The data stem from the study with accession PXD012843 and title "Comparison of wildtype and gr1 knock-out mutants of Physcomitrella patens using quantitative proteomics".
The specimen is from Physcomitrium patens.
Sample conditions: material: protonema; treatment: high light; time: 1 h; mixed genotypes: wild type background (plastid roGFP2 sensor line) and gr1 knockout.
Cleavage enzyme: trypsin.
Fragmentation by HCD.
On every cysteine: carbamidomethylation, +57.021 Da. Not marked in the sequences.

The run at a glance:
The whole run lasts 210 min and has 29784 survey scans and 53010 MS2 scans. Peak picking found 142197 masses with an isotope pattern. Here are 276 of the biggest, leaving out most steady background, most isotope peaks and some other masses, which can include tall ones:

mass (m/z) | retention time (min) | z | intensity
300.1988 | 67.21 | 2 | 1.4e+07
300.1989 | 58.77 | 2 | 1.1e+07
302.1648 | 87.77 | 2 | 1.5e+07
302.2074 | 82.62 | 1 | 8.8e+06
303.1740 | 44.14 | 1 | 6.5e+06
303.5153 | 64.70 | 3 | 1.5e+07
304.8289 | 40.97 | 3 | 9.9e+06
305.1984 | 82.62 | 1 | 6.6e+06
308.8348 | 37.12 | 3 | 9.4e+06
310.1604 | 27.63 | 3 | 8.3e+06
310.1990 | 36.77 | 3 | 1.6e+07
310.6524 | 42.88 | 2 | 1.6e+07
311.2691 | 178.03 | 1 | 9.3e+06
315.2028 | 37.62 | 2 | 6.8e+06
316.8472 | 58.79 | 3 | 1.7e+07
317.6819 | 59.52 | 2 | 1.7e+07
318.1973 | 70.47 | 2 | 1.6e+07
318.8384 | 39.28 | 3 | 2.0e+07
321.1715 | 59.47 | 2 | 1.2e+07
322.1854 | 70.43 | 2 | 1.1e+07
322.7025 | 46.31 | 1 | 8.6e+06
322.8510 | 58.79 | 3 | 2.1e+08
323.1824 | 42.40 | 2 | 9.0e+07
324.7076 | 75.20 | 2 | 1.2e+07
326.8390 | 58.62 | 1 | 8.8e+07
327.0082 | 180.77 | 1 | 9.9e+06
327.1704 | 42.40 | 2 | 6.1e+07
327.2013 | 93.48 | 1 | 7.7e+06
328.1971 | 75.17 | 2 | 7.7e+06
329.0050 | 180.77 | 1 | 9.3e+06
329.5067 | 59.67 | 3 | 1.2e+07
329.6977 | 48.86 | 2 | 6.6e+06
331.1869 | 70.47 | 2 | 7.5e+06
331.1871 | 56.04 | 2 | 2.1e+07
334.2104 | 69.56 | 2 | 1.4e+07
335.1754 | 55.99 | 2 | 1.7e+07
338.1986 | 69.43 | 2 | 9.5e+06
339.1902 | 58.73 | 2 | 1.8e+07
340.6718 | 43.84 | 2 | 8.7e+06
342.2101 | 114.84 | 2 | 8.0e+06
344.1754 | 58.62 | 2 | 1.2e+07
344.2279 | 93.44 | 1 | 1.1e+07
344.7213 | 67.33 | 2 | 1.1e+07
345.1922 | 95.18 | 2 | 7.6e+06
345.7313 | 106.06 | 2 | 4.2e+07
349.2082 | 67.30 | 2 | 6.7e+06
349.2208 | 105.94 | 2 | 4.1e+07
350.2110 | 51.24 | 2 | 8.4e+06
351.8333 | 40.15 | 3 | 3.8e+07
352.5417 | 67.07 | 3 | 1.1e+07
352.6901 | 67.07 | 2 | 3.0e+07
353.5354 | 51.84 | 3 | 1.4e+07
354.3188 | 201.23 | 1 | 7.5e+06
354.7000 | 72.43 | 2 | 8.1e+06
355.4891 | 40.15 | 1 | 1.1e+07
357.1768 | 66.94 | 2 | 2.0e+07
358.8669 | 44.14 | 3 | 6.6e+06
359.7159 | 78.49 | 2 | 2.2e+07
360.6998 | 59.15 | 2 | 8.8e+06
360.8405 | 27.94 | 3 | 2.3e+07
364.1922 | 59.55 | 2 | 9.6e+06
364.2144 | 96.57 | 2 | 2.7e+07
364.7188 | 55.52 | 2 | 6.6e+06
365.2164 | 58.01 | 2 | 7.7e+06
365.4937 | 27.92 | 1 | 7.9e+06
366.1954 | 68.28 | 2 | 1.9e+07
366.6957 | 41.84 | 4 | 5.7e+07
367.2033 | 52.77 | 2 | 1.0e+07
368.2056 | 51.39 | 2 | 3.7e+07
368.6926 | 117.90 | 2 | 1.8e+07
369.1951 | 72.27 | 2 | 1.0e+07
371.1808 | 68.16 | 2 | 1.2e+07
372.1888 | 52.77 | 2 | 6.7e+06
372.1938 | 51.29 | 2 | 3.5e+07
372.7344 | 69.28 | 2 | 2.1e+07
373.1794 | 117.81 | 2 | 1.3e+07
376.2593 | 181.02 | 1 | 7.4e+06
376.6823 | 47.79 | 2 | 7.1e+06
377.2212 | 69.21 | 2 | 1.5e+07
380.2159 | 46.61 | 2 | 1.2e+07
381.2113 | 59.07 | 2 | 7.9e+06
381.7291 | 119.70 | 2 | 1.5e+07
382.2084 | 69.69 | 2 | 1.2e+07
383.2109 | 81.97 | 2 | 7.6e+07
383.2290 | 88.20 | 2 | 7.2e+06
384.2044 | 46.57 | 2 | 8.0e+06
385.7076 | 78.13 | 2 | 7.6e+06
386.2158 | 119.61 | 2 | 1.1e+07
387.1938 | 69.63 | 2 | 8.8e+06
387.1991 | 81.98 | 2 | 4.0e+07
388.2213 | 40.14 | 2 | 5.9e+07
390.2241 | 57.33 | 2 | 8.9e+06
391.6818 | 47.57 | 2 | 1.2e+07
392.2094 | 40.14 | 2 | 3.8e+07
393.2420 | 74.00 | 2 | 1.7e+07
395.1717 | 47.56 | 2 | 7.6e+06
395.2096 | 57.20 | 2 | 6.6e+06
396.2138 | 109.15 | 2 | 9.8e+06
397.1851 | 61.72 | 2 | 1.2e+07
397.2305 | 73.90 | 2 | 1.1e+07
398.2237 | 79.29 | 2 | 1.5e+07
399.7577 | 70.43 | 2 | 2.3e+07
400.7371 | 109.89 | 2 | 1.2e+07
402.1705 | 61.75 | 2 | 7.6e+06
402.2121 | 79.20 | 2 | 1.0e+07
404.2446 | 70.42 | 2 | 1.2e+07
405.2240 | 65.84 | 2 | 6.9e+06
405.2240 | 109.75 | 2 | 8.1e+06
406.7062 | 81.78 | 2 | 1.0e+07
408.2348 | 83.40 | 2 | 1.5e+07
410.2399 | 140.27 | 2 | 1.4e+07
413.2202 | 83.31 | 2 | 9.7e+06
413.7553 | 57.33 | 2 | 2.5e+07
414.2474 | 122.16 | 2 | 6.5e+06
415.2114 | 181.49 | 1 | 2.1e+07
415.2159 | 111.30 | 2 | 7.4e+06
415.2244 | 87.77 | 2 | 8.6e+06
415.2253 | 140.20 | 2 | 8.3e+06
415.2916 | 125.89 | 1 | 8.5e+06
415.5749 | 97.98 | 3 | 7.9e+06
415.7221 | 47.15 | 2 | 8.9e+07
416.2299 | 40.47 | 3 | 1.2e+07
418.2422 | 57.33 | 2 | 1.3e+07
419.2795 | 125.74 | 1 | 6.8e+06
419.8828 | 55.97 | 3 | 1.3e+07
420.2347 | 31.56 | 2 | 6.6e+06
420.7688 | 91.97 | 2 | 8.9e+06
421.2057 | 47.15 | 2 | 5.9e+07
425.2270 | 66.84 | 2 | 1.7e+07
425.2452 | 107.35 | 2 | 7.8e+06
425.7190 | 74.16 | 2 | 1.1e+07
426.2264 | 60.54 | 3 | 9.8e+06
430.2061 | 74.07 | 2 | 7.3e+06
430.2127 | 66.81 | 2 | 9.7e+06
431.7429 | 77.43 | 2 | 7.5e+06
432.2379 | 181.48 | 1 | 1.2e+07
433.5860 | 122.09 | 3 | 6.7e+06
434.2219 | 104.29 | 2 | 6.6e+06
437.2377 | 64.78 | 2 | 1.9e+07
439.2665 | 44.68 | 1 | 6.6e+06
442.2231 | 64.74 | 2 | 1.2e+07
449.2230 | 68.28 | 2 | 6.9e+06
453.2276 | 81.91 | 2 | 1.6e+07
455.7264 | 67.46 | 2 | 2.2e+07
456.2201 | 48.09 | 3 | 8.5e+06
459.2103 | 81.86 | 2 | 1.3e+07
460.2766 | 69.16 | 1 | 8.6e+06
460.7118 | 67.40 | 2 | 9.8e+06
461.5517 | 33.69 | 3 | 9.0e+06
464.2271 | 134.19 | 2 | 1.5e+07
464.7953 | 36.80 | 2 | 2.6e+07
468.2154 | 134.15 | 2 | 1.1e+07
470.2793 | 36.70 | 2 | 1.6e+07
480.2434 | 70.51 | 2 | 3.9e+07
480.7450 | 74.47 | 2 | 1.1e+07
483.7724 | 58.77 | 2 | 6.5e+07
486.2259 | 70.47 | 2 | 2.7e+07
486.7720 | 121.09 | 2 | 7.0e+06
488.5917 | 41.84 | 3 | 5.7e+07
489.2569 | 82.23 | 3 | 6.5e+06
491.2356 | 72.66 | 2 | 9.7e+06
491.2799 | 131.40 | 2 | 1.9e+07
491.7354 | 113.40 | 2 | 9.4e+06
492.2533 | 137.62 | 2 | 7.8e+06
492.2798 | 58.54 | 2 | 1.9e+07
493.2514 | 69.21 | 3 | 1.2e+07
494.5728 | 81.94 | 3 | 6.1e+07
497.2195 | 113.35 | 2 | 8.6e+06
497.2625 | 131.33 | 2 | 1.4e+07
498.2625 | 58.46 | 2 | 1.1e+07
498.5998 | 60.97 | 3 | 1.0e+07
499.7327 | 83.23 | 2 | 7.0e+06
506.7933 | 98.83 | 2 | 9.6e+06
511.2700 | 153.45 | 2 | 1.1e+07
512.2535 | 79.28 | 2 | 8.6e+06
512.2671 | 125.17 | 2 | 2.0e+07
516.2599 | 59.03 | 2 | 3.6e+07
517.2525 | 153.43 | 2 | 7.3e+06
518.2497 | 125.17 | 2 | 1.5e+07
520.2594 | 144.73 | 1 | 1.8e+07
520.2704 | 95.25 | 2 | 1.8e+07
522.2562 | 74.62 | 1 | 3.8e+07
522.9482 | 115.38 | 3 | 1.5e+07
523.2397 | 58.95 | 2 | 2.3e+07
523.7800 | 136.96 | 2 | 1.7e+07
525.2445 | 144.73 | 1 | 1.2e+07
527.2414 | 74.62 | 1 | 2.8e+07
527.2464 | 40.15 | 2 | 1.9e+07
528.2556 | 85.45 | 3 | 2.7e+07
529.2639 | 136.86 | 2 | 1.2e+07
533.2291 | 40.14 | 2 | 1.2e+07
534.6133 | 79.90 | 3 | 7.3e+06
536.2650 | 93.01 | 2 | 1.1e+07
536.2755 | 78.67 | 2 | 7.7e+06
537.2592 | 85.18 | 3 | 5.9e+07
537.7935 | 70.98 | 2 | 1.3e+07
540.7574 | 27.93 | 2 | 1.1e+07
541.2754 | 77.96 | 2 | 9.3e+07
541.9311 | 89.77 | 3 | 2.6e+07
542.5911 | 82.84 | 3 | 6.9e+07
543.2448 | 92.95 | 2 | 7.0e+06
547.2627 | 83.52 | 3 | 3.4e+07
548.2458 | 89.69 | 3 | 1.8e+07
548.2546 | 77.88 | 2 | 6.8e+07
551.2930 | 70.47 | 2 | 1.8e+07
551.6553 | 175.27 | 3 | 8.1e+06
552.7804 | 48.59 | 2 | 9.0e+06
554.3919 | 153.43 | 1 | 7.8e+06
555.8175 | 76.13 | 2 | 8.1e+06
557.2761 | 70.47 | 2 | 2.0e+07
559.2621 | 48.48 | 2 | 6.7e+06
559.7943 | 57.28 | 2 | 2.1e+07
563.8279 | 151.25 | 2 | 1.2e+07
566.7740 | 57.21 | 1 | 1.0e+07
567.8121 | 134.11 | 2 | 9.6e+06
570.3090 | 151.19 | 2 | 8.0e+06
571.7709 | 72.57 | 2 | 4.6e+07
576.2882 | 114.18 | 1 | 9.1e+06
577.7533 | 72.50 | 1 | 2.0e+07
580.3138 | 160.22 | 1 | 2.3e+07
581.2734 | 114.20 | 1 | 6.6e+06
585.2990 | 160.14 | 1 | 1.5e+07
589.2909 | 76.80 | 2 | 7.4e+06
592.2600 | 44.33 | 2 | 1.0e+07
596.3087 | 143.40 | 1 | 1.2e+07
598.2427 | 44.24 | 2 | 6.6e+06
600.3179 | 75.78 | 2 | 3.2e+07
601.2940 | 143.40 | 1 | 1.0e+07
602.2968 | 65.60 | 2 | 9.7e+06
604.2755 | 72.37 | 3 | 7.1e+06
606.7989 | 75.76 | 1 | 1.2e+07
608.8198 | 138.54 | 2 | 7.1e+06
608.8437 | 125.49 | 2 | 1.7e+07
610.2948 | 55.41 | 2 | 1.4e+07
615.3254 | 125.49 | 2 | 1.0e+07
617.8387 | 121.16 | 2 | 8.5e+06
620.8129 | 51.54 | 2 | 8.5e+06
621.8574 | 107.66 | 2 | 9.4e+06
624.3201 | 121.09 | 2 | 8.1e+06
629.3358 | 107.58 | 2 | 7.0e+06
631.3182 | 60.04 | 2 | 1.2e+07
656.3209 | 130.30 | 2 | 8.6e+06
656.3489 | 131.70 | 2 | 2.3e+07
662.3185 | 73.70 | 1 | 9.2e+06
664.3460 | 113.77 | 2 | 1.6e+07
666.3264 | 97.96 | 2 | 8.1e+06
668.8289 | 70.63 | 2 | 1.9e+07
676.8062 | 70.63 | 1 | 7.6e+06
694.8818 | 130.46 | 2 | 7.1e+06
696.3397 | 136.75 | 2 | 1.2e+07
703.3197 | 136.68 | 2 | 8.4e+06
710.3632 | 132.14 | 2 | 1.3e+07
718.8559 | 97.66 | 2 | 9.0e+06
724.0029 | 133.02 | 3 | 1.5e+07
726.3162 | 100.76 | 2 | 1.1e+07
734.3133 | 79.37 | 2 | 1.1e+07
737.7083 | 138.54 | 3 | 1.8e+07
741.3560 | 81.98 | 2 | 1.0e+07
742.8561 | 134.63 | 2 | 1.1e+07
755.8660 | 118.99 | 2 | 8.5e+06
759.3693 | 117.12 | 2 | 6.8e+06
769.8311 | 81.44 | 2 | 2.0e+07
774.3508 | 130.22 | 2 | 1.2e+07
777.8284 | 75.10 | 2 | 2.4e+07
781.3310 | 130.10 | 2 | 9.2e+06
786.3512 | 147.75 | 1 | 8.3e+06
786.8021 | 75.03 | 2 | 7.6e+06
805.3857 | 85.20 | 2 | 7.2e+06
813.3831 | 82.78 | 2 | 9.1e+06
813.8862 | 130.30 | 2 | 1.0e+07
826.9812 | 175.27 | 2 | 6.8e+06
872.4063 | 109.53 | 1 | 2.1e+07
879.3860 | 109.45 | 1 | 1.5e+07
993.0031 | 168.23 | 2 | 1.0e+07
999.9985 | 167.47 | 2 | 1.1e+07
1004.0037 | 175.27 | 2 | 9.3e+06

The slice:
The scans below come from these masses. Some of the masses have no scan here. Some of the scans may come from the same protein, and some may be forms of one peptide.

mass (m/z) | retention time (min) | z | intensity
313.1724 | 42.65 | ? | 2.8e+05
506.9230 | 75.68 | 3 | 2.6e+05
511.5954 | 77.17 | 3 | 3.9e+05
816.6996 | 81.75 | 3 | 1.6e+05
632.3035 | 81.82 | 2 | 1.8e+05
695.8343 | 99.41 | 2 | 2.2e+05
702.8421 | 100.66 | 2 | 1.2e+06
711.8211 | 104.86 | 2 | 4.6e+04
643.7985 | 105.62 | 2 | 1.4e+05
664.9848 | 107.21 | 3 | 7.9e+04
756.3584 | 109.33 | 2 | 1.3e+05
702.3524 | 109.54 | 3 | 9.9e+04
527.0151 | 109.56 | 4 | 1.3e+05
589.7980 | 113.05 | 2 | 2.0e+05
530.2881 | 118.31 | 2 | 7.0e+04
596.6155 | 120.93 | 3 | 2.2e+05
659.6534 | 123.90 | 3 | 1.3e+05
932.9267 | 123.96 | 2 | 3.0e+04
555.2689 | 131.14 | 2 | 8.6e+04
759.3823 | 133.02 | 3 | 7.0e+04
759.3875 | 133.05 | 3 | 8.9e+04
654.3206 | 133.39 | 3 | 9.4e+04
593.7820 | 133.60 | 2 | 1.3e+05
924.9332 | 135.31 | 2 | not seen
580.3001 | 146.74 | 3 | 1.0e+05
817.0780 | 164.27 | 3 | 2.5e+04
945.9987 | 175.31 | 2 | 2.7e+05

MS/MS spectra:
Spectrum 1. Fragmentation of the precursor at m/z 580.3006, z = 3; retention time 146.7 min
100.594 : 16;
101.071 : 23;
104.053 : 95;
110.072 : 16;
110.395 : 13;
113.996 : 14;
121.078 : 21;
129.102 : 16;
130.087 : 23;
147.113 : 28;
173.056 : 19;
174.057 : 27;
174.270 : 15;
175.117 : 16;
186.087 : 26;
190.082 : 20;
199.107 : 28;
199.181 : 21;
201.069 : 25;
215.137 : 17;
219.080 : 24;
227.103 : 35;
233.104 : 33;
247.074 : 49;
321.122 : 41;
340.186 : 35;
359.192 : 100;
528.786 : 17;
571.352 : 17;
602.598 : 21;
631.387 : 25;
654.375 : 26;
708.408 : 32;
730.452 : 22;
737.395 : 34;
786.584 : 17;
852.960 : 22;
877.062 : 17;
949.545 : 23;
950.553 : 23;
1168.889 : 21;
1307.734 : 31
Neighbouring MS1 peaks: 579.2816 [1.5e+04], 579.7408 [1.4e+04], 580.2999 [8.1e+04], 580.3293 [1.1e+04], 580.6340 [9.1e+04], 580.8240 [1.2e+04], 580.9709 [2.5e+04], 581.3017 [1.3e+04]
Proposed peptide: MDGQPELFIHIVPDK
Assignment confidence: very likely, 90%
Alternative assignments: none
Source protein: Histidine kinase/HSP90-like ATPase domain-containing protein (LOC112286538, A9TFM2)
Fragment assignments: 147.113 y1; 359.192 y3; 571.352 y5; 708.408 y6; 1307.734 y11; 654.375 y11++; 247.074 b2; 129.102 y1-H2O; 130.087 y1-NH3; 950.553 y8-H2O; 219.080 a2; 173.056 int DG; 186.087 int GQ; 199.107 int PE-CO; 227.103 int PE; 340.186 int PEL; 737.395 int PELFIH; 101.071 Q immonium; 104.053 M immonium; 110.072 H immonium

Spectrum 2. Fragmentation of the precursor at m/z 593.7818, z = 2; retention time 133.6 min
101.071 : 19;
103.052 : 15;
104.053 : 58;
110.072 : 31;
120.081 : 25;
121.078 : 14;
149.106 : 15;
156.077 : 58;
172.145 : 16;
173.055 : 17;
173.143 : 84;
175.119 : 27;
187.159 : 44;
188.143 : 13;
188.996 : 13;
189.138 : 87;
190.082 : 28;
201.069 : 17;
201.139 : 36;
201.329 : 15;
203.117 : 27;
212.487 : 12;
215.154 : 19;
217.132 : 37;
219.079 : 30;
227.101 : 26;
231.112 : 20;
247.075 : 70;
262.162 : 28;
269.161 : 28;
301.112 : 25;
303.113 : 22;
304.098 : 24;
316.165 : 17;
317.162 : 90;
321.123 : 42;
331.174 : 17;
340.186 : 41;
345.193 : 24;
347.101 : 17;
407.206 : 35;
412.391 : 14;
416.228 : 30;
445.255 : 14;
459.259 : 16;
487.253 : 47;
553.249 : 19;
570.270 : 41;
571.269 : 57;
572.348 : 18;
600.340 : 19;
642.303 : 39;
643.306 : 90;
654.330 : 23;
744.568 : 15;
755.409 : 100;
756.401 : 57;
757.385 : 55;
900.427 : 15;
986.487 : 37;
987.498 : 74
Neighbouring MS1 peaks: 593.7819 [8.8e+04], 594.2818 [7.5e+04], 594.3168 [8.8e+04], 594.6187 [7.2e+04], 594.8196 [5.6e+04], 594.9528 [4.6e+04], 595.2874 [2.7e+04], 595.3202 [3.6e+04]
Relative to scan 1, this peptide measures about 552.33 Da lighter. Recurring here: that scan's b2. Moved by the same mass: that scan's y6 to 156.077 (y1 here), y11 to 755.409 (y6 here).
Proposed peptide: MDGQPELFIH
Assignment confidence: near certain, 99%
Alternative assignments: none
Source protein: Histidine kinase/HSP90-like ATPase domain-containing protein (LOC112286538, A9TFM2)
Fragment assignments: 156.077 y1; 269.161 y2; 416.228 y3; 755.409 y6; 247.075 b2; 304.098 b3; 219.079 a2; 301.112 int DGQ; 340.186 int PEL; 487.253 int PELF; 600.340 int PELFI; 101.071 Q immonium; 104.053 M immonium; 110.072 H immonium; 120.081 F immonium

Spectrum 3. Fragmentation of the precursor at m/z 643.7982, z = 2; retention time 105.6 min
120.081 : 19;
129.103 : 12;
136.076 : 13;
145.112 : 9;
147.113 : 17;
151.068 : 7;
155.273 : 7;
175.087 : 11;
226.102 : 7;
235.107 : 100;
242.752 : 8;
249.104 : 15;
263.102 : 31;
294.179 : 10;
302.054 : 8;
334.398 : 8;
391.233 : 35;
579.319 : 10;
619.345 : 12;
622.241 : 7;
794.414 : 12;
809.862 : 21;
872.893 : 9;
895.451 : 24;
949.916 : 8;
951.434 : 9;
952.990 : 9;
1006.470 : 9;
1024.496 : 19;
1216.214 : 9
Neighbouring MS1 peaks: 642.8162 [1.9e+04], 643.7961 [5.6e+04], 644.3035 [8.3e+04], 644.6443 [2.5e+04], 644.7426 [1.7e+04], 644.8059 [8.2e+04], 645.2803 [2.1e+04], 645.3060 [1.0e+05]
Proposed peptide: DFETSQSTPFK
Assignment confidence: near certain, 99%
Alternative assignments: none
Source protein: Uncharacterized protein (LOC112275912, A0A2K1IJ93)
Fragment assignments: 147.113 y1; 294.179 y2; 391.233 y3; 579.319 y5; 895.451 y8; 1024.496 y9; 263.102 b2; 129.103 y1-H2O; 235.107 a2; 120.081 F immonium

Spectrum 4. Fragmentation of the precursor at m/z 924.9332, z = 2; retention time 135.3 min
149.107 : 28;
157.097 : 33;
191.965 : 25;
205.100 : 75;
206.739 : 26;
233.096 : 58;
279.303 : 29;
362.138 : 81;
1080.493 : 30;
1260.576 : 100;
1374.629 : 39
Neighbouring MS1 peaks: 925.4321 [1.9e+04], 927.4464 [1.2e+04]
Proposed peptide: TMEINPDNQIM[Oxidation]EELR
Assignment confidence: very likely, 90%
Alternative assignments: none
Source protein: Histidine kinase/HSP90-like ATPase domain-containing protein (LOC112286538, A9TFM2)
Fragment assignments: 1260.576 y10; 1374.629 y11; 233.096 b2; 362.138 b3; 205.100 a2

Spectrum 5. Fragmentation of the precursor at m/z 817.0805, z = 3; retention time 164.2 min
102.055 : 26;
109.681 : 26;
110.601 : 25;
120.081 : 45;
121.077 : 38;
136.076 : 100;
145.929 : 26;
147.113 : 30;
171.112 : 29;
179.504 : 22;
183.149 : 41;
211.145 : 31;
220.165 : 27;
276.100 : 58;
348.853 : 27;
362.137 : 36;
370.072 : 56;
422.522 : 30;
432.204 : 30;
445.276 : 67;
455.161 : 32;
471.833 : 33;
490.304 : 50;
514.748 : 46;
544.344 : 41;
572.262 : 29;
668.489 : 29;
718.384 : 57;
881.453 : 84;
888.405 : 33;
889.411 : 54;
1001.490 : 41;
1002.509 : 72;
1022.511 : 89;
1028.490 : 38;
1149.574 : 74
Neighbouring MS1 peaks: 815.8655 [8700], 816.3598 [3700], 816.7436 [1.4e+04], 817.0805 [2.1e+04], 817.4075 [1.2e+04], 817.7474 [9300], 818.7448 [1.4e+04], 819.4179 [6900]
Proposed peptide: RGYEVLYM[Oxidation]VDAIDEYAVGQLK with an M+1 precursor
Assignment confidence: very likely, 90%
Alternative assignments: none
Source protein: Histidine kinase/HSP90-like ATPase domain-containing protein (LOC112286538, A9TFM2)
Fragment assignments: 147.113 y1; 445.276 y4; 544.344 y5; 1022.511 y9; 718.384 b6; 881.453 b7; 1028.490 b8; 514.748 b8++; 362.137 int M[Oxidation]VD; 102.055 E immonium; 136.076 Y immonium

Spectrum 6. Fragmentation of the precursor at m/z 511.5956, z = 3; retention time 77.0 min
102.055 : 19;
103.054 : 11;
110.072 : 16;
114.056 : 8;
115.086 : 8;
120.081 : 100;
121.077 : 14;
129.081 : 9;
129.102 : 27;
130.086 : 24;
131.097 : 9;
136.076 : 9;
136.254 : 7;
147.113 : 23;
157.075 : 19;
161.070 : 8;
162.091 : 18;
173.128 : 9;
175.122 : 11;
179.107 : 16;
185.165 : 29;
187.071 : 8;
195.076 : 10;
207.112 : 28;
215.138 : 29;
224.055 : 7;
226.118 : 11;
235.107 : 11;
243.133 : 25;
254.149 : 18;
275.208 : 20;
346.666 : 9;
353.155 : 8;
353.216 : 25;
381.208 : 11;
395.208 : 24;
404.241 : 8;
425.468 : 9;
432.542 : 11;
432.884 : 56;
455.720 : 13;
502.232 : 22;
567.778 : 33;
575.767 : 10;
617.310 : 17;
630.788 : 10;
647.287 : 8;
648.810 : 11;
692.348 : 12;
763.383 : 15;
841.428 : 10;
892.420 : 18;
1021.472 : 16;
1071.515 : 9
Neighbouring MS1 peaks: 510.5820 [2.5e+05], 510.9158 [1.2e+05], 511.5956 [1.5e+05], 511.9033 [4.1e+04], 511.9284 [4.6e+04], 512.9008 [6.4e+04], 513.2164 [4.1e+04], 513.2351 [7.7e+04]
Proposed peptide: EGLVLEETEEEKK
Assignment confidence: near certain, 99%
Alternative assignments: none
Source protein: Histidine kinase/HSP90-like ATPase domain-containing protein (LOC112286538, A9TFM2)
Fragment assignments: 147.113 y1; 275.208 y2; 763.383 y6; 892.420 y7; 1021.472 y8; 567.778 y9++; 617.310 y10++; 187.071 b2; 129.102 y1-H2O; 130.086 y1-NH3; 502.232 y8-H2O++; 381.208 b4-H2O; 102.055 a1

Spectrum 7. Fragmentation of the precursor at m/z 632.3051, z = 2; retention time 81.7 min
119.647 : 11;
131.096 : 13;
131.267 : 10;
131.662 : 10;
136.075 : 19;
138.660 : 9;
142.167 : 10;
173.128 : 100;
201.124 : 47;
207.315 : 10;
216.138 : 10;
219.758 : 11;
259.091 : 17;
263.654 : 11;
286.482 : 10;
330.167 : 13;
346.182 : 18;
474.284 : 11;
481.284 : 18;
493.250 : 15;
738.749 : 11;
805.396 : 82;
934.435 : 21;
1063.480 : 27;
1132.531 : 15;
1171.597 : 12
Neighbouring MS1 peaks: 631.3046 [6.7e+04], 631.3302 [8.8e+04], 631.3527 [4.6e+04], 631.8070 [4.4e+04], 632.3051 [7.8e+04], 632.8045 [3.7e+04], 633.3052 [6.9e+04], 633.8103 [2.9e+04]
Proposed peptide: SLEEPNTFGNR
Assignment confidence: near certain, 99%
Alternative assignments: none
Source protein: Histidine kinase/HSP90-like ATPase domain-containing protein (LOC112286538, A9TFM2)
Fragment assignments: 346.182 y3; 493.250 y4; 805.396 y7; 934.435 y8; 1063.480 y9; 201.124 b2; 330.167 b3; 173.128 a2; 259.091 int EE

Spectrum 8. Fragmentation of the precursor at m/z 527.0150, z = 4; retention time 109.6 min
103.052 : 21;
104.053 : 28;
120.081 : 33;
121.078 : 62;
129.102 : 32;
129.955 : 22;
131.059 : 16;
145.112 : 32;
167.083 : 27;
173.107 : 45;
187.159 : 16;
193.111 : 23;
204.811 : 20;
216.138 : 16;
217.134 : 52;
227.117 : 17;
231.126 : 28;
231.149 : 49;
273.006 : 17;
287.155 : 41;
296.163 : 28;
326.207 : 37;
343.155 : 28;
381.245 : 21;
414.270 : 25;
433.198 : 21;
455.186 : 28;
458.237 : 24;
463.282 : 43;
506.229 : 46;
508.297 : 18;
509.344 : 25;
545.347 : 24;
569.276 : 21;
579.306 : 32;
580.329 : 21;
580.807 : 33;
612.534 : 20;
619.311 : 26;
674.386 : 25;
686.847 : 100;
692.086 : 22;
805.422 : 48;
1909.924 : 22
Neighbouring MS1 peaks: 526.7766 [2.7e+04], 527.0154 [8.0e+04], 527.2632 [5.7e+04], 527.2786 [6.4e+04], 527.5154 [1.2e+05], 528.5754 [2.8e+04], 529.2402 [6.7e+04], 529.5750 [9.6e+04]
Proposed peptide: KTM[Oxidation]EINPDNQIMEELRK
Assignment confidence: very likely, 90%
Alternative assignments: none
Source protein: Histidine kinase/HSP90-like ATPase domain-containing protein (LOC112286538, A9TFM2)
Fragment assignments: 545.347 y4; 674.386 y5; 805.422 y6; 580.807 y9++; 686.847 y11++; 458.237 y11+++; 506.229 b4; 619.311 b5; 129.102 y1-H2O; 455.186 int PDNQ; 104.053 M immonium

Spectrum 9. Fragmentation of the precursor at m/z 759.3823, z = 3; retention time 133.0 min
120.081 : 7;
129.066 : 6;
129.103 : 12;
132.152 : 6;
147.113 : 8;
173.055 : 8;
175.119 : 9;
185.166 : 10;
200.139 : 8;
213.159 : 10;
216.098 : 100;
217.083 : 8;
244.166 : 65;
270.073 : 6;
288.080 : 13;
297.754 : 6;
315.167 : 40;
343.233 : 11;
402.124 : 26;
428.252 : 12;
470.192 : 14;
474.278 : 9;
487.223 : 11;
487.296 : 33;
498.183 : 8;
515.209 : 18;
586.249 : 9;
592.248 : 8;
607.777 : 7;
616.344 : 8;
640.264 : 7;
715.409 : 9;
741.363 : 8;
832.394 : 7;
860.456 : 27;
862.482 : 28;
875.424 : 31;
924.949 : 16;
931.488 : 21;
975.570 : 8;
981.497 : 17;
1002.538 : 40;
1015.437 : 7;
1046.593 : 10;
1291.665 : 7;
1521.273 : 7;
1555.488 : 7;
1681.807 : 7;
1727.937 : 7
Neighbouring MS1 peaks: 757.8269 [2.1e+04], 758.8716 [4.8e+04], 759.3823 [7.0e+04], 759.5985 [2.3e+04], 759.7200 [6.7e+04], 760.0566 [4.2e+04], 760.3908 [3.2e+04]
Proposed peptide: TNVLVSEENEDAIFVEPSKR
Assignment confidence: near certain, 99%
Alternative assignments: none
Source protein: Fructose-1,6-bisphosphatase, cytosolic (LOC112290176, A9TZF5)
Fragment assignments: 175.119 y1; 487.296 y4; 616.344 y5; 715.409 y6; 862.482 y7; 975.570 y8; 1046.593 y9; 875.424 y15++; 924.949 y16++; 981.497 y17++; 216.098 b2; 315.167 b3; 428.252 b4; 185.166 int VL-CO; 213.159 int VL; 217.083 int SE; 120.081 F immonium

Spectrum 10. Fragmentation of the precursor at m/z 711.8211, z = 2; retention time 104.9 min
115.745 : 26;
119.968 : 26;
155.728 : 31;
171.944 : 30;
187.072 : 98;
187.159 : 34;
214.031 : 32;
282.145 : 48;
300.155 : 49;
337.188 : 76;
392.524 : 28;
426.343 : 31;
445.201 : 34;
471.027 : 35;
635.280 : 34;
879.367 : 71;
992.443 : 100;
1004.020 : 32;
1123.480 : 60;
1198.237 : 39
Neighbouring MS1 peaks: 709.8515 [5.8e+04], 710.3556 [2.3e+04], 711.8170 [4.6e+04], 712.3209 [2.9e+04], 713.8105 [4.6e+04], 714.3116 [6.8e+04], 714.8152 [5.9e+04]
Proposed peptide: EGLMLEDTEEEK
Assignment confidence: very likely, 90%
Alternative assignments: none
Source protein: a variant or close relative of Histidine kinase/HSP90-like ATPase domain-containing protein (LOC112286538, A9TFM2)
Fragment assignments: 879.367 y7; 992.443 y8; 1123.480 y9; 187.072 b2; 300.155 b3; 282.145 b3-H2O

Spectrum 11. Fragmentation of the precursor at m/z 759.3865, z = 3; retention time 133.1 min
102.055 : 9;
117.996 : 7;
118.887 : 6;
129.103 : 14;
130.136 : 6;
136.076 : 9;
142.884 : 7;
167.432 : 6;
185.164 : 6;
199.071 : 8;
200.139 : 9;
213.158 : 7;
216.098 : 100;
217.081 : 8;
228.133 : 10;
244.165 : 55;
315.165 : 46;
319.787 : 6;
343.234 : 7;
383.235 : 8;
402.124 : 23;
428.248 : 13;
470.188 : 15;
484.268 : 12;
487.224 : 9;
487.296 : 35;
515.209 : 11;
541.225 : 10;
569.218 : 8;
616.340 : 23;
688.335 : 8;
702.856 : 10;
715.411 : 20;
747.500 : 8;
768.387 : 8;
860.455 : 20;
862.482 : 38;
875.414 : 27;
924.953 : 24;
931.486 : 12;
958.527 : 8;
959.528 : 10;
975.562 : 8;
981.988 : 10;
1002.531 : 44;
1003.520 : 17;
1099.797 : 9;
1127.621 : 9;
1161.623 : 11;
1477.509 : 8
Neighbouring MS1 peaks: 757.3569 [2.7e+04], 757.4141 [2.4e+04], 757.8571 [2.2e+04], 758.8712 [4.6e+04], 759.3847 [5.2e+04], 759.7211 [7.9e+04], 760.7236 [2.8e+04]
The same precursor as scan 9 and at about the same time. The peaks in common include that scan's b4, y4, y5, y6, y7, y8, y15++ and y16++.
Proposed peptide: TNVLVSEENEDAIFVEPSKR
Assignment confidence: near certain, 99%
Alternative assignments: none
Source protein: Fructose-1,6-bisphosphatase, cytosolic (LOC112290176, A9TZF5)
Fragment assignments: 487.296 y4; 616.340 y5; 715.411 y6; 862.482 y7; 975.562 y8; 1161.623 y10; 702.856 y12++; 875.414 y15++; 924.953 y16++; 216.098 b2; 315.165 b3; 428.248 b4; 958.527 y8-NH3; 199.071 b2-NH3; 185.164 int VL-CO; 213.158 int VL; 217.081 int SE; 102.055 E immonium

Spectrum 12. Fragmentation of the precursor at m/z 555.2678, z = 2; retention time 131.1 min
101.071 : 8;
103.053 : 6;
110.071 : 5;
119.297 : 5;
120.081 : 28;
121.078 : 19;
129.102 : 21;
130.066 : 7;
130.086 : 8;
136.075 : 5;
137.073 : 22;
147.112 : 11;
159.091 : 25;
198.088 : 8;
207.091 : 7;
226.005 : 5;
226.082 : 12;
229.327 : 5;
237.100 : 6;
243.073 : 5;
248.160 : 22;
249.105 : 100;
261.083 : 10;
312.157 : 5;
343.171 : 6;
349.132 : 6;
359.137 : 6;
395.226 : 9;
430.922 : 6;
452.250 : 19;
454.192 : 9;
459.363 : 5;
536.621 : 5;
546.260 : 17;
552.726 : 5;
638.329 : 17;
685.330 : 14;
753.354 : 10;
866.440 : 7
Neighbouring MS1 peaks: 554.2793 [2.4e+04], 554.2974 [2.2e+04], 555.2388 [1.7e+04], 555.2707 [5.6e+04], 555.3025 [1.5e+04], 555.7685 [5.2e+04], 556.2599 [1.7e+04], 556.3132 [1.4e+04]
Proposed peptide: QDLDWGFTK
Assignment confidence: near certain, 99%
Alternative assignments: none
Source protein: Purple acid phosphatase (LOC112285922, A0A2K1K5V2)
Fragment assignments: 147.112 y1; 248.160 y2; 395.226 y3; 452.250 y4; 638.329 y5; 753.354 y6; 866.440 y7; 129.102 y1-H2O; 130.086 y1-NH3; 226.082 b2-H2O; 454.192 b4-H2O; 101.071 a1; 546.260 precursor-H2O++; 359.137 int DWG; 120.081 F immonium; 159.091 W immonium

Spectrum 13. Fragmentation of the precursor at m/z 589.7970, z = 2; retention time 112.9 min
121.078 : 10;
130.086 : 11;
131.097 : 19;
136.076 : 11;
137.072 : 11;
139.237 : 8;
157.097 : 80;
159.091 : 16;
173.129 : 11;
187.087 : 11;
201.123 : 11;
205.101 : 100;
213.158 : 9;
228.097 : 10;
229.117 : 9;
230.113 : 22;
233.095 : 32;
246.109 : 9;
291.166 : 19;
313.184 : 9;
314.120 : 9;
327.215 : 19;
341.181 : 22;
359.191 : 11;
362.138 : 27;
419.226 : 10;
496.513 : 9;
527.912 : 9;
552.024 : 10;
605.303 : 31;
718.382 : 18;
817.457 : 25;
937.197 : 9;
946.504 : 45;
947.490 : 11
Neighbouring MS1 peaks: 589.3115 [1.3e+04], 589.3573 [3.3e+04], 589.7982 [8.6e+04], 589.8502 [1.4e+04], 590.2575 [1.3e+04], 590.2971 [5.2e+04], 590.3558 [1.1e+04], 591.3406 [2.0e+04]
Proposed peptide: TMEVIWQGSK
Assignment confidence: near certain, 99%
Alternative assignments: none
Source protein: Alpha-mannosidase (LOC112277393, A0A2K1IEX5)
Fragment assignments: 291.166 y3; 419.226 y4; 605.303 y5; 718.382 y6; 817.457 y7; 946.504 y8; 233.095 b2; 362.138 b3; 130.086 y1-NH3; 205.101 a2; 201.123 int EV-CO; 213.158 int VI; 229.117 int EV; 159.091 W immonium

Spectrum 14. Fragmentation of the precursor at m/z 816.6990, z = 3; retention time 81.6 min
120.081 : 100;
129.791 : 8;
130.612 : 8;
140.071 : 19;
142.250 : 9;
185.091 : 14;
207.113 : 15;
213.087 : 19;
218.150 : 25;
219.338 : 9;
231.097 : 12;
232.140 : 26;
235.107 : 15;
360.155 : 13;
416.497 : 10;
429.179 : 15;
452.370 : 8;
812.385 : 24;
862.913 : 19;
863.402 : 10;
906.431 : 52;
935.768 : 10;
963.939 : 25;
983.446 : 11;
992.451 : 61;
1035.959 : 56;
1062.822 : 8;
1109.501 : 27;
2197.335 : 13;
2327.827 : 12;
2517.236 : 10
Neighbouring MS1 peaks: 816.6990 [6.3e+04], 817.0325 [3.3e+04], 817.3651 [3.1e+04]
Proposed peptide: ETFSGDSTSERPQSATDAAYEAK
Assignment confidence: very likely, 90%
Alternative assignments: none
Source protein: Uncharacterized protein (LOC112275912, A0A2K1IJ93)
Fragment assignments: 218.150 y2; 812.385 y15++; 862.913 y16++; 906.431 y17++; 963.939 y18++; 992.451 y19++; 1035.959 y20++; 1109.501 y21++; 231.097 b2; 983.446 y19-H2O++; 213.087 b2-H2O; 360.155 b3-H2O; 207.113 int FS-CO; 235.107 int FS; 120.081 F immonium

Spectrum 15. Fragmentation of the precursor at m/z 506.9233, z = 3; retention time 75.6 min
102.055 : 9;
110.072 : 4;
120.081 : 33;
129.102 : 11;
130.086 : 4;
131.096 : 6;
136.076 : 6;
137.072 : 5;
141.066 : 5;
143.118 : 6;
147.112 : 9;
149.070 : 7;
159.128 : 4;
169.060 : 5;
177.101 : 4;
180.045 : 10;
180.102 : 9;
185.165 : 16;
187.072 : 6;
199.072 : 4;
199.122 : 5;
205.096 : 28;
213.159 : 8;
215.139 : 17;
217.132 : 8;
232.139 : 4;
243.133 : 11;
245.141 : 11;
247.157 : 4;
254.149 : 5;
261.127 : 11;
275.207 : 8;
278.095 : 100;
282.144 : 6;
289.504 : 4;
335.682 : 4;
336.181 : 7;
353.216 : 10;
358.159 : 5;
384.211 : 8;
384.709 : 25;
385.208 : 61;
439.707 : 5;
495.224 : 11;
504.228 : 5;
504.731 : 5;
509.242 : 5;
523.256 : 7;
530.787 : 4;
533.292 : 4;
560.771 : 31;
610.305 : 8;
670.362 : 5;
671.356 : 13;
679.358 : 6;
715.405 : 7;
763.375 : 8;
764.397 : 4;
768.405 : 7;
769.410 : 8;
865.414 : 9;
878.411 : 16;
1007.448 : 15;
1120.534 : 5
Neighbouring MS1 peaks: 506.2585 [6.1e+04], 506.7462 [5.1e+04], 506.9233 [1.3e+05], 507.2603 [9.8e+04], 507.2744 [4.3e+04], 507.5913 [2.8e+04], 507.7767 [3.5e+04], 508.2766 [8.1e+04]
Proposed peptide: EGLVLEDTEEEKK
Assignment confidence: near certain, 99%
Alternative assignments: none
Source protein: a variant or close relative of Histidine kinase/HSP90-like ATPase domain-containing protein (LOC112286538, A9TFM2)
Fragment assignments: 147.112 y1; 275.207 y2; 533.292 y4; 763.375 y6; 878.411 y7; 439.707 y7++; 1007.448 y8; 504.228 y8++; 1120.534 y9; 560.771 y9++; 610.305 y10++; 187.072 b2; 129.102 y1-H2O; 130.086 y1-NH3; 495.224 y8-H2O++; 169.060 b2-H2O; 282.144 b3-H2O; 102.055 a1; 358.159 int LED; 504.731 y8++ isotope

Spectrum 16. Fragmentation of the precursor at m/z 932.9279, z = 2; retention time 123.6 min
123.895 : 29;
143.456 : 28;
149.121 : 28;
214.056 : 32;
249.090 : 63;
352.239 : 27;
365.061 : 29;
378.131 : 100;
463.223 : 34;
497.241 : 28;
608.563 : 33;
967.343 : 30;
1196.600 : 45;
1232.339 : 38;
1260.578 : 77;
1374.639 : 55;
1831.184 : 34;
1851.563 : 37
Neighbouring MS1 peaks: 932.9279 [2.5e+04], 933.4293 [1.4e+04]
Relative to scan 4, this peptide measures about 15.99 Da heavier. Recurring here: that scan's y10 and y11. Moved by the same mass: that scan's b2 to 249.090, b3 to 378.131.
Proposed peptide: TM[Oxidation]EINPDNQIM[Oxidation]EELR
Assignment confidence: very likely, 90%
Alternative assignments: none
Source protein: Histidine kinase/HSP90-like ATPase domain-containing protein (LOC112286538, A9TFM2)
Fragment assignments: 1260.578 y10; 1374.639 y11; 249.090 b2; 378.131 b3

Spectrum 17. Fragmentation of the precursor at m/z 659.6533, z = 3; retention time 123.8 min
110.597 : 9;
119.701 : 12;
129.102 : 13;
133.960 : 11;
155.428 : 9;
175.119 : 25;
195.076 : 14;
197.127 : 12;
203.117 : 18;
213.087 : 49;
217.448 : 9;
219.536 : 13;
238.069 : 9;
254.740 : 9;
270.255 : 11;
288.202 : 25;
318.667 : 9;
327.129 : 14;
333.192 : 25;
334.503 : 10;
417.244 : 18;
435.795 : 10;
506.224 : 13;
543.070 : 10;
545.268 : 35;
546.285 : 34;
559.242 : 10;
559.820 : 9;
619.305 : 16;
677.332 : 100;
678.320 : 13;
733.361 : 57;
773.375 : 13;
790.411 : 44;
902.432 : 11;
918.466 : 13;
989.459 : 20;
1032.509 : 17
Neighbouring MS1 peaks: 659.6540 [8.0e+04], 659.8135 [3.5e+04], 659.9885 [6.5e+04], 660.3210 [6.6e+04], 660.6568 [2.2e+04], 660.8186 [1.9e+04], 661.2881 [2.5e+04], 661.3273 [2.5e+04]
Against scan 8, the neutral mass is about 128.09 Da lighter. Recurring here: scan 8's b4 and b5. Shifted by that mass: scan 8's y4 to 417.244 (y3 here), y5 to 546.285 (y4 here), y6 to 677.332 (y5 here).
Proposed peptide: KTM[Oxidation]EINPDNQIMEELR
Assignment confidence: near certain, 99%
Alternative assignments: none
Source protein: Histidine kinase/HSP90-like ATPase domain-containing protein (LOC112286538, A9TFM2)
Fragment assignments: 175.119 y1; 288.202 y2; 417.244 y3; 546.285 y4; 677.332 y5; 790.411 y6; 918.466 y7; 1032.509 y8; 506.224 b4; 619.305 b5; 733.361 b6; 773.375 y6-NH3; 213.087 int PD; 327.129 int NPD

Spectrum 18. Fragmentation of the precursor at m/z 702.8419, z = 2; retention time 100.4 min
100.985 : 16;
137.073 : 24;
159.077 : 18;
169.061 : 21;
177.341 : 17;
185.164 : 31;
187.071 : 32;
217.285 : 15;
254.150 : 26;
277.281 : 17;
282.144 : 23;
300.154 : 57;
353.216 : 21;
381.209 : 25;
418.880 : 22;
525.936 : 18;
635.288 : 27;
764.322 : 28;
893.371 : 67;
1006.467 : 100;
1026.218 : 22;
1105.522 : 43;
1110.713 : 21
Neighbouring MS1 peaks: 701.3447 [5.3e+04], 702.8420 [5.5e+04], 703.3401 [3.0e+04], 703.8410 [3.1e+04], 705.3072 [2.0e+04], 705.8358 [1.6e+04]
Compared with scan 6, the neutral mass is about 128.10 Da lighter. The peaks in common include scan 6's b2. Moved by the same mass: scan 6's y6 to 635.288 (y5 here), y7 to 764.322 (y6 here), y8 to 893.371 (y7 here).
Proposed peptide: EGLVLEETEEEK
Assignment confidence: near certain, 99%
Alternative assignments: none
Source protein: Histidine kinase/HSP90-like ATPase domain-containing protein (LOC112286538, A9TFM2)
Fragment assignments: 635.288 y5; 764.322 y6; 893.371 y7; 1105.522 y9; 187.071 b2; 300.154 b3; 169.061 b2-H2O; 282.144 b3-H2O; 381.209 b4-H2O; 159.077 a2

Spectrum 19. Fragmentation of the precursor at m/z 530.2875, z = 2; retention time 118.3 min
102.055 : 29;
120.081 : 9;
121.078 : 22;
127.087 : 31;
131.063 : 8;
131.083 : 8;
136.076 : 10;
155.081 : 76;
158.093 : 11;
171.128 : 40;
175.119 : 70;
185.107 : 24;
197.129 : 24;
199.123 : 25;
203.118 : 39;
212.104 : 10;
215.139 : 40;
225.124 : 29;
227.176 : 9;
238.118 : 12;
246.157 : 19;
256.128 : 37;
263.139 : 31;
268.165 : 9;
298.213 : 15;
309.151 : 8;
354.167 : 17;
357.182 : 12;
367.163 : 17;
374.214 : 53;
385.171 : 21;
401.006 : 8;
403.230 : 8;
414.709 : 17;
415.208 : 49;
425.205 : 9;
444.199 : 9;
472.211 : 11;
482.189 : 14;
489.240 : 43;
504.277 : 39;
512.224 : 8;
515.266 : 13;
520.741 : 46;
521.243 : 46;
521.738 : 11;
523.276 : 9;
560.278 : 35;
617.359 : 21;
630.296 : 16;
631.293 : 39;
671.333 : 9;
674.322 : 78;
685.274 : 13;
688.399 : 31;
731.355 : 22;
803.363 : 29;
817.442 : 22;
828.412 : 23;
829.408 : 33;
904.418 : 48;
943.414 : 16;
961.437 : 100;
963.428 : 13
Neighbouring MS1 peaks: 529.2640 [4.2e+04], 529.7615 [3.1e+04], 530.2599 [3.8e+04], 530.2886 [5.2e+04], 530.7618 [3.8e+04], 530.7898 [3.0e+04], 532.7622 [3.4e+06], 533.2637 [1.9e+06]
Proposed peptide: ELEALTLDR
Assignment confidence: near certain, 99%
Alternative assignments: none
Source protein: argininosuccinate synthase (LOC112286250, A0A2K1LAQ9)
Fragment assignments: 175.119 y1; 403.230 y3; 504.277 y4; 617.359 y5; 688.399 y6; 817.442 y7; 158.093 y1-NH3; 225.124 b2-H2O; 354.167 b3-H2O; 425.205 b4-H2O; 102.055 a1; 215.139 a2

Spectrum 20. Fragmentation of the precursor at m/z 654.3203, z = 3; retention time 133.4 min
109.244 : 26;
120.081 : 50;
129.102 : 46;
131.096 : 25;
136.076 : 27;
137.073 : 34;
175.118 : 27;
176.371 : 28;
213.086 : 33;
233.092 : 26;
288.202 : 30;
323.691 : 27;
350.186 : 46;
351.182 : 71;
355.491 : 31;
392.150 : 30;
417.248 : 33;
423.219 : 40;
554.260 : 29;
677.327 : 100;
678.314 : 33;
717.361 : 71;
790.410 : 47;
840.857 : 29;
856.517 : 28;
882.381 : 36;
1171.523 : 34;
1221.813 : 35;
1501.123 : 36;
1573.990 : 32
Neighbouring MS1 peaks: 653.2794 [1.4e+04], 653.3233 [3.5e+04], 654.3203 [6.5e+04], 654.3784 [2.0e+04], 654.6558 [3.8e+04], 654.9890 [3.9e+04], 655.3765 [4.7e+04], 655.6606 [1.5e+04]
Relative to scan 17, the neutral mass is about 16.00 Da lighter. The peaks in common include that scan's y1, y2, y3, y5 and y6. Shifted by that mass: scan 17's b6 to 717.361.
Proposed peptide: KTMEINPDNQIMEELR
Assignment confidence: very likely, 90%
Alternative assignments: none
Source protein: Histidine kinase/HSP90-like ATPase domain-containing protein (LOC112286538, A9TFM2)
Fragment assignments: 175.118 y1; 288.202 y2; 417.248 y3; 677.327 y5; 790.410 y6; 717.361 b6; 1171.523 b10

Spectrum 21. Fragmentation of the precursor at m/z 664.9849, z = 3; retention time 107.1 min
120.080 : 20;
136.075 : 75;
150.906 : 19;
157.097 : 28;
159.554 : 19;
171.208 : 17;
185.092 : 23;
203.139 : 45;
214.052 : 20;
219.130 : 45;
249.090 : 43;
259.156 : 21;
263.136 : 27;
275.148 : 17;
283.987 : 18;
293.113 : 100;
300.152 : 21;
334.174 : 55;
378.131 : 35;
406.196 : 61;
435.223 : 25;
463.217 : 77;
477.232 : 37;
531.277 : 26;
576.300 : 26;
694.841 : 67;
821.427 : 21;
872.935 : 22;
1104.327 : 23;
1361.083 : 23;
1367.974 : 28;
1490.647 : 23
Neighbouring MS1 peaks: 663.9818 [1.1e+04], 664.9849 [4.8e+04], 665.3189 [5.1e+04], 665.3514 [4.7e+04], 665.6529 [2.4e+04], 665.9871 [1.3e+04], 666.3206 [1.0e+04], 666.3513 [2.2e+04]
Proposed peptide: TM[Oxidation]EINPDNQIM[Oxidation]EELRK
Assignment confidence: very likely, 90%
Alternative assignments: none
Source protein: Histidine kinase/HSP90-like ATPase domain-containing protein (LOC112286538, A9TFM2)
Fragment assignments: 821.427 y6; 694.841 y11++; 872.935 y14++; 249.090 b2; 378.131 b3; 185.092 b2-CH4SO

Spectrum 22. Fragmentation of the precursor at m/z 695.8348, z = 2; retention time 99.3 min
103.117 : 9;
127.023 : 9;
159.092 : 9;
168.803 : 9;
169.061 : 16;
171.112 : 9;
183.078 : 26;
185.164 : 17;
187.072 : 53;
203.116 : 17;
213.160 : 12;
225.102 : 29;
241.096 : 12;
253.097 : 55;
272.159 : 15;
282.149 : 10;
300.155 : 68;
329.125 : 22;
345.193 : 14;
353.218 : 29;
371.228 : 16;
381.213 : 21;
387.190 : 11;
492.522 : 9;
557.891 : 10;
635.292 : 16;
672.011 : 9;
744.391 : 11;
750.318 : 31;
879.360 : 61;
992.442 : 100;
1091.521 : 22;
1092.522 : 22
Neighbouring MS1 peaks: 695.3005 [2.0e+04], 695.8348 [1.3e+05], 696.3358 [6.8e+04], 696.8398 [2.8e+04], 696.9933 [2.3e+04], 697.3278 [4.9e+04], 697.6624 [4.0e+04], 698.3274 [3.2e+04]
Compared with scan 15, this peptide measures about 128.09 Da lighter. Recurring here: scan 15's b2. Moved by the same mass: scan 15's y6 to 635.292 (y5 here), y7 to 750.318 (y6 here), y8 to 879.360 (y7 here), y9 to 992.442 (y8 here).
Proposed peptide: EGLVLEDTEEEK
Assignment confidence: near certain, 99%
Alternative assignments: none
Source protein: a variant or close relative of Histidine kinase/HSP90-like ATPase domain-containing protein (LOC112286538, A9TFM2)
Fragment assignments: 635.292 y5; 750.318 y6; 879.360 y7; 992.442 y8; 1091.521 y9; 187.072 b2; 300.155 b3; 387.190 y3-H2O; 169.061 b2-H2O; 282.149 b3-H2O; 381.213 b4-H2O; 272.159 a3; 171.112 int GL; 185.164 int LV-CO; 213.160 int LV; 1092.522 y9 isotope

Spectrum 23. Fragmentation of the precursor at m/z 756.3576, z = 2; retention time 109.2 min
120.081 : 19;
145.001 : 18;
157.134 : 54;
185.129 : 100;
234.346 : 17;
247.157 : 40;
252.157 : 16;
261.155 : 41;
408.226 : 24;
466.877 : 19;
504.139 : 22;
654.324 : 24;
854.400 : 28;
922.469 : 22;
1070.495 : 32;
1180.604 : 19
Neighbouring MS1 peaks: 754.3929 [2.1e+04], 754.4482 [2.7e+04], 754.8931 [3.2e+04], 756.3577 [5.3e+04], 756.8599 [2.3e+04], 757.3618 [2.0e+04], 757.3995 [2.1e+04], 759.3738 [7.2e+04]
Proposed peptide: LAAGESEAEM[Oxidation]VFNK
Assignment confidence: very likely, 90%
Alternative assignments: none
Source protein: Alpha-mannosidase (LOC112277393, A0A2K1IEX5)
Fragment assignments: 261.155 y2; 408.226 y3; 654.324 y5; 854.400 y7; 1070.495 y9; 185.129 b2; 157.134 a2; 120.081 F immonium

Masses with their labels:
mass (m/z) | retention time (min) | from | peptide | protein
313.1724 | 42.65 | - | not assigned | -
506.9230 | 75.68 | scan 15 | EGLVLEDTEEEKK | a variant or close relative of Histidine kinase/HSP90-like ATPase domain-containing protein (A9TFM2)
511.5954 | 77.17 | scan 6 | EGLVLEETEEEKK | Histidine kinase/HSP90-like ATPase domain-containing protein (A9TFM2)
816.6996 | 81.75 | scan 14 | ETFSGDSTSERPQSATDAAYEAK | Uncharacterized protein (A0A2K1IJ93)
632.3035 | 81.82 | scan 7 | SLEEPNTFGNR | Histidine kinase/HSP90-like ATPase domain-containing protein (A9TFM2)
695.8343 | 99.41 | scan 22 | EGLVLEDTEEEK | a variant or close relative of Histidine kinase/HSP90-like ATPase domain-containing protein (A9TFM2)
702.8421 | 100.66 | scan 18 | EGLVLEETEEEK | Histidine kinase/HSP90-like ATPase domain-containing protein (A9TFM2)
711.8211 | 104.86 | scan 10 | EGLMLEDTEEEK | a variant or close relative of Histidine kinase/HSP90-like ATPase domain-containing protein (A9TFM2)
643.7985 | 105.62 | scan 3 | DFETSQSTPFK | Uncharacterized protein (A0A2K1IJ93)
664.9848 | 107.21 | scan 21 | TM[Oxidation]EINPDNQIM[Oxidation]EELRK | Histidine kinase/HSP90-like ATPase domain-containing protein (A9TFM2)
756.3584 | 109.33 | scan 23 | LAAGESEAEM[Oxidation]VFNK | Alpha-mannosidase (A0A2K1IEX5)
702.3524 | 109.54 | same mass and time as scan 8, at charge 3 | KTM[Oxidation]EINPDNQIMEELRK | Histidine kinase/HSP90-like ATPase domain-containing protein (A9TFM2)
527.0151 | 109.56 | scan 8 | KTM[Oxidation]EINPDNQIMEELRK | Histidine kinase/HSP90-like ATPase domain-containing protein (A9TFM2)
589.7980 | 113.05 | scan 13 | TMEVIWQGSK | Alpha-mannosidase (A0A2K1IEX5)
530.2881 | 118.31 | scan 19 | ELEALTLDR | argininosuccinate synthase (A0A2K1LAQ9)
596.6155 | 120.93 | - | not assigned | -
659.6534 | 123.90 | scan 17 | KTM[Oxidation]EINPDNQIMEELR | Histidine kinase/HSP90-like ATPase domain-containing protein (A9TFM2)
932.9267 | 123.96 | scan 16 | TM[Oxidation]EINPDNQIM[Oxidation]EELR | Histidine kinase/HSP90-like ATPase domain-containing protein (A9TFM2)
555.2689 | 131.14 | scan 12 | QDLDWGFTK | Purple acid phosphatase (A0A2K1K5V2)
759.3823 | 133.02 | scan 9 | TNVLVSEENEDAIFVEPSKR | Fructose-1,6-bisphosphatase, cytosolic (A9TZF5)
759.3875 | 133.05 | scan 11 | TNVLVSEENEDAIFVEPSKR | Fructose-1,6-bisphosphatase, cytosolic (A9TZF5)
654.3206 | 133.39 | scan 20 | KTMEINPDNQIMEELR | Histidine kinase/HSP90-like ATPase domain-containing protein (A9TFM2)
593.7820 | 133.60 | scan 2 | MDGQPELFIH | Histidine kinase/HSP90-like ATPase domain-containing protein (A9TFM2)
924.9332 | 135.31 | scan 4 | TMEINPDNQIM[Oxidation]EELR | Histidine kinase/HSP90-like ATPase domain-containing protein (A9TFM2)
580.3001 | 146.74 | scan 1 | MDGQPELFIHIVPDK | Histidine kinase/HSP90-like ATPase domain-containing protein (A9TFM2)
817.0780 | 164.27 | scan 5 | RGYEVLYM[Oxidation]VDAIDEYAVGQLK with an M+1 precursor | Histidine kinase/HSP90-like ATPase domain-containing protein (A9TFM2)
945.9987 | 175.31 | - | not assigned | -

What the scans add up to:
- Scans 1, 2, 4, 5, 6, 7, 8, 10, 15, 16, 17, 18, 20, 21 and 22: 13 peptides of Histidine kinase/HSP90-like ATPase domain-containing protein (LOC112286538, A9TFM2) or of its close relatives.
- Scans 3 and 14: 2 peptides of Uncharacterized protein (LOC112275912, A0A2K1IJ93). These scans cover residues 117-127 and 250-272 of its 516 residues.
- Scans 13 and 23: 2 peptides of Alpha-mannosidase (LOC112277393, A0A2K1IEX5). These scans cover residues 216-225 and 437-450 of its 1047 residues.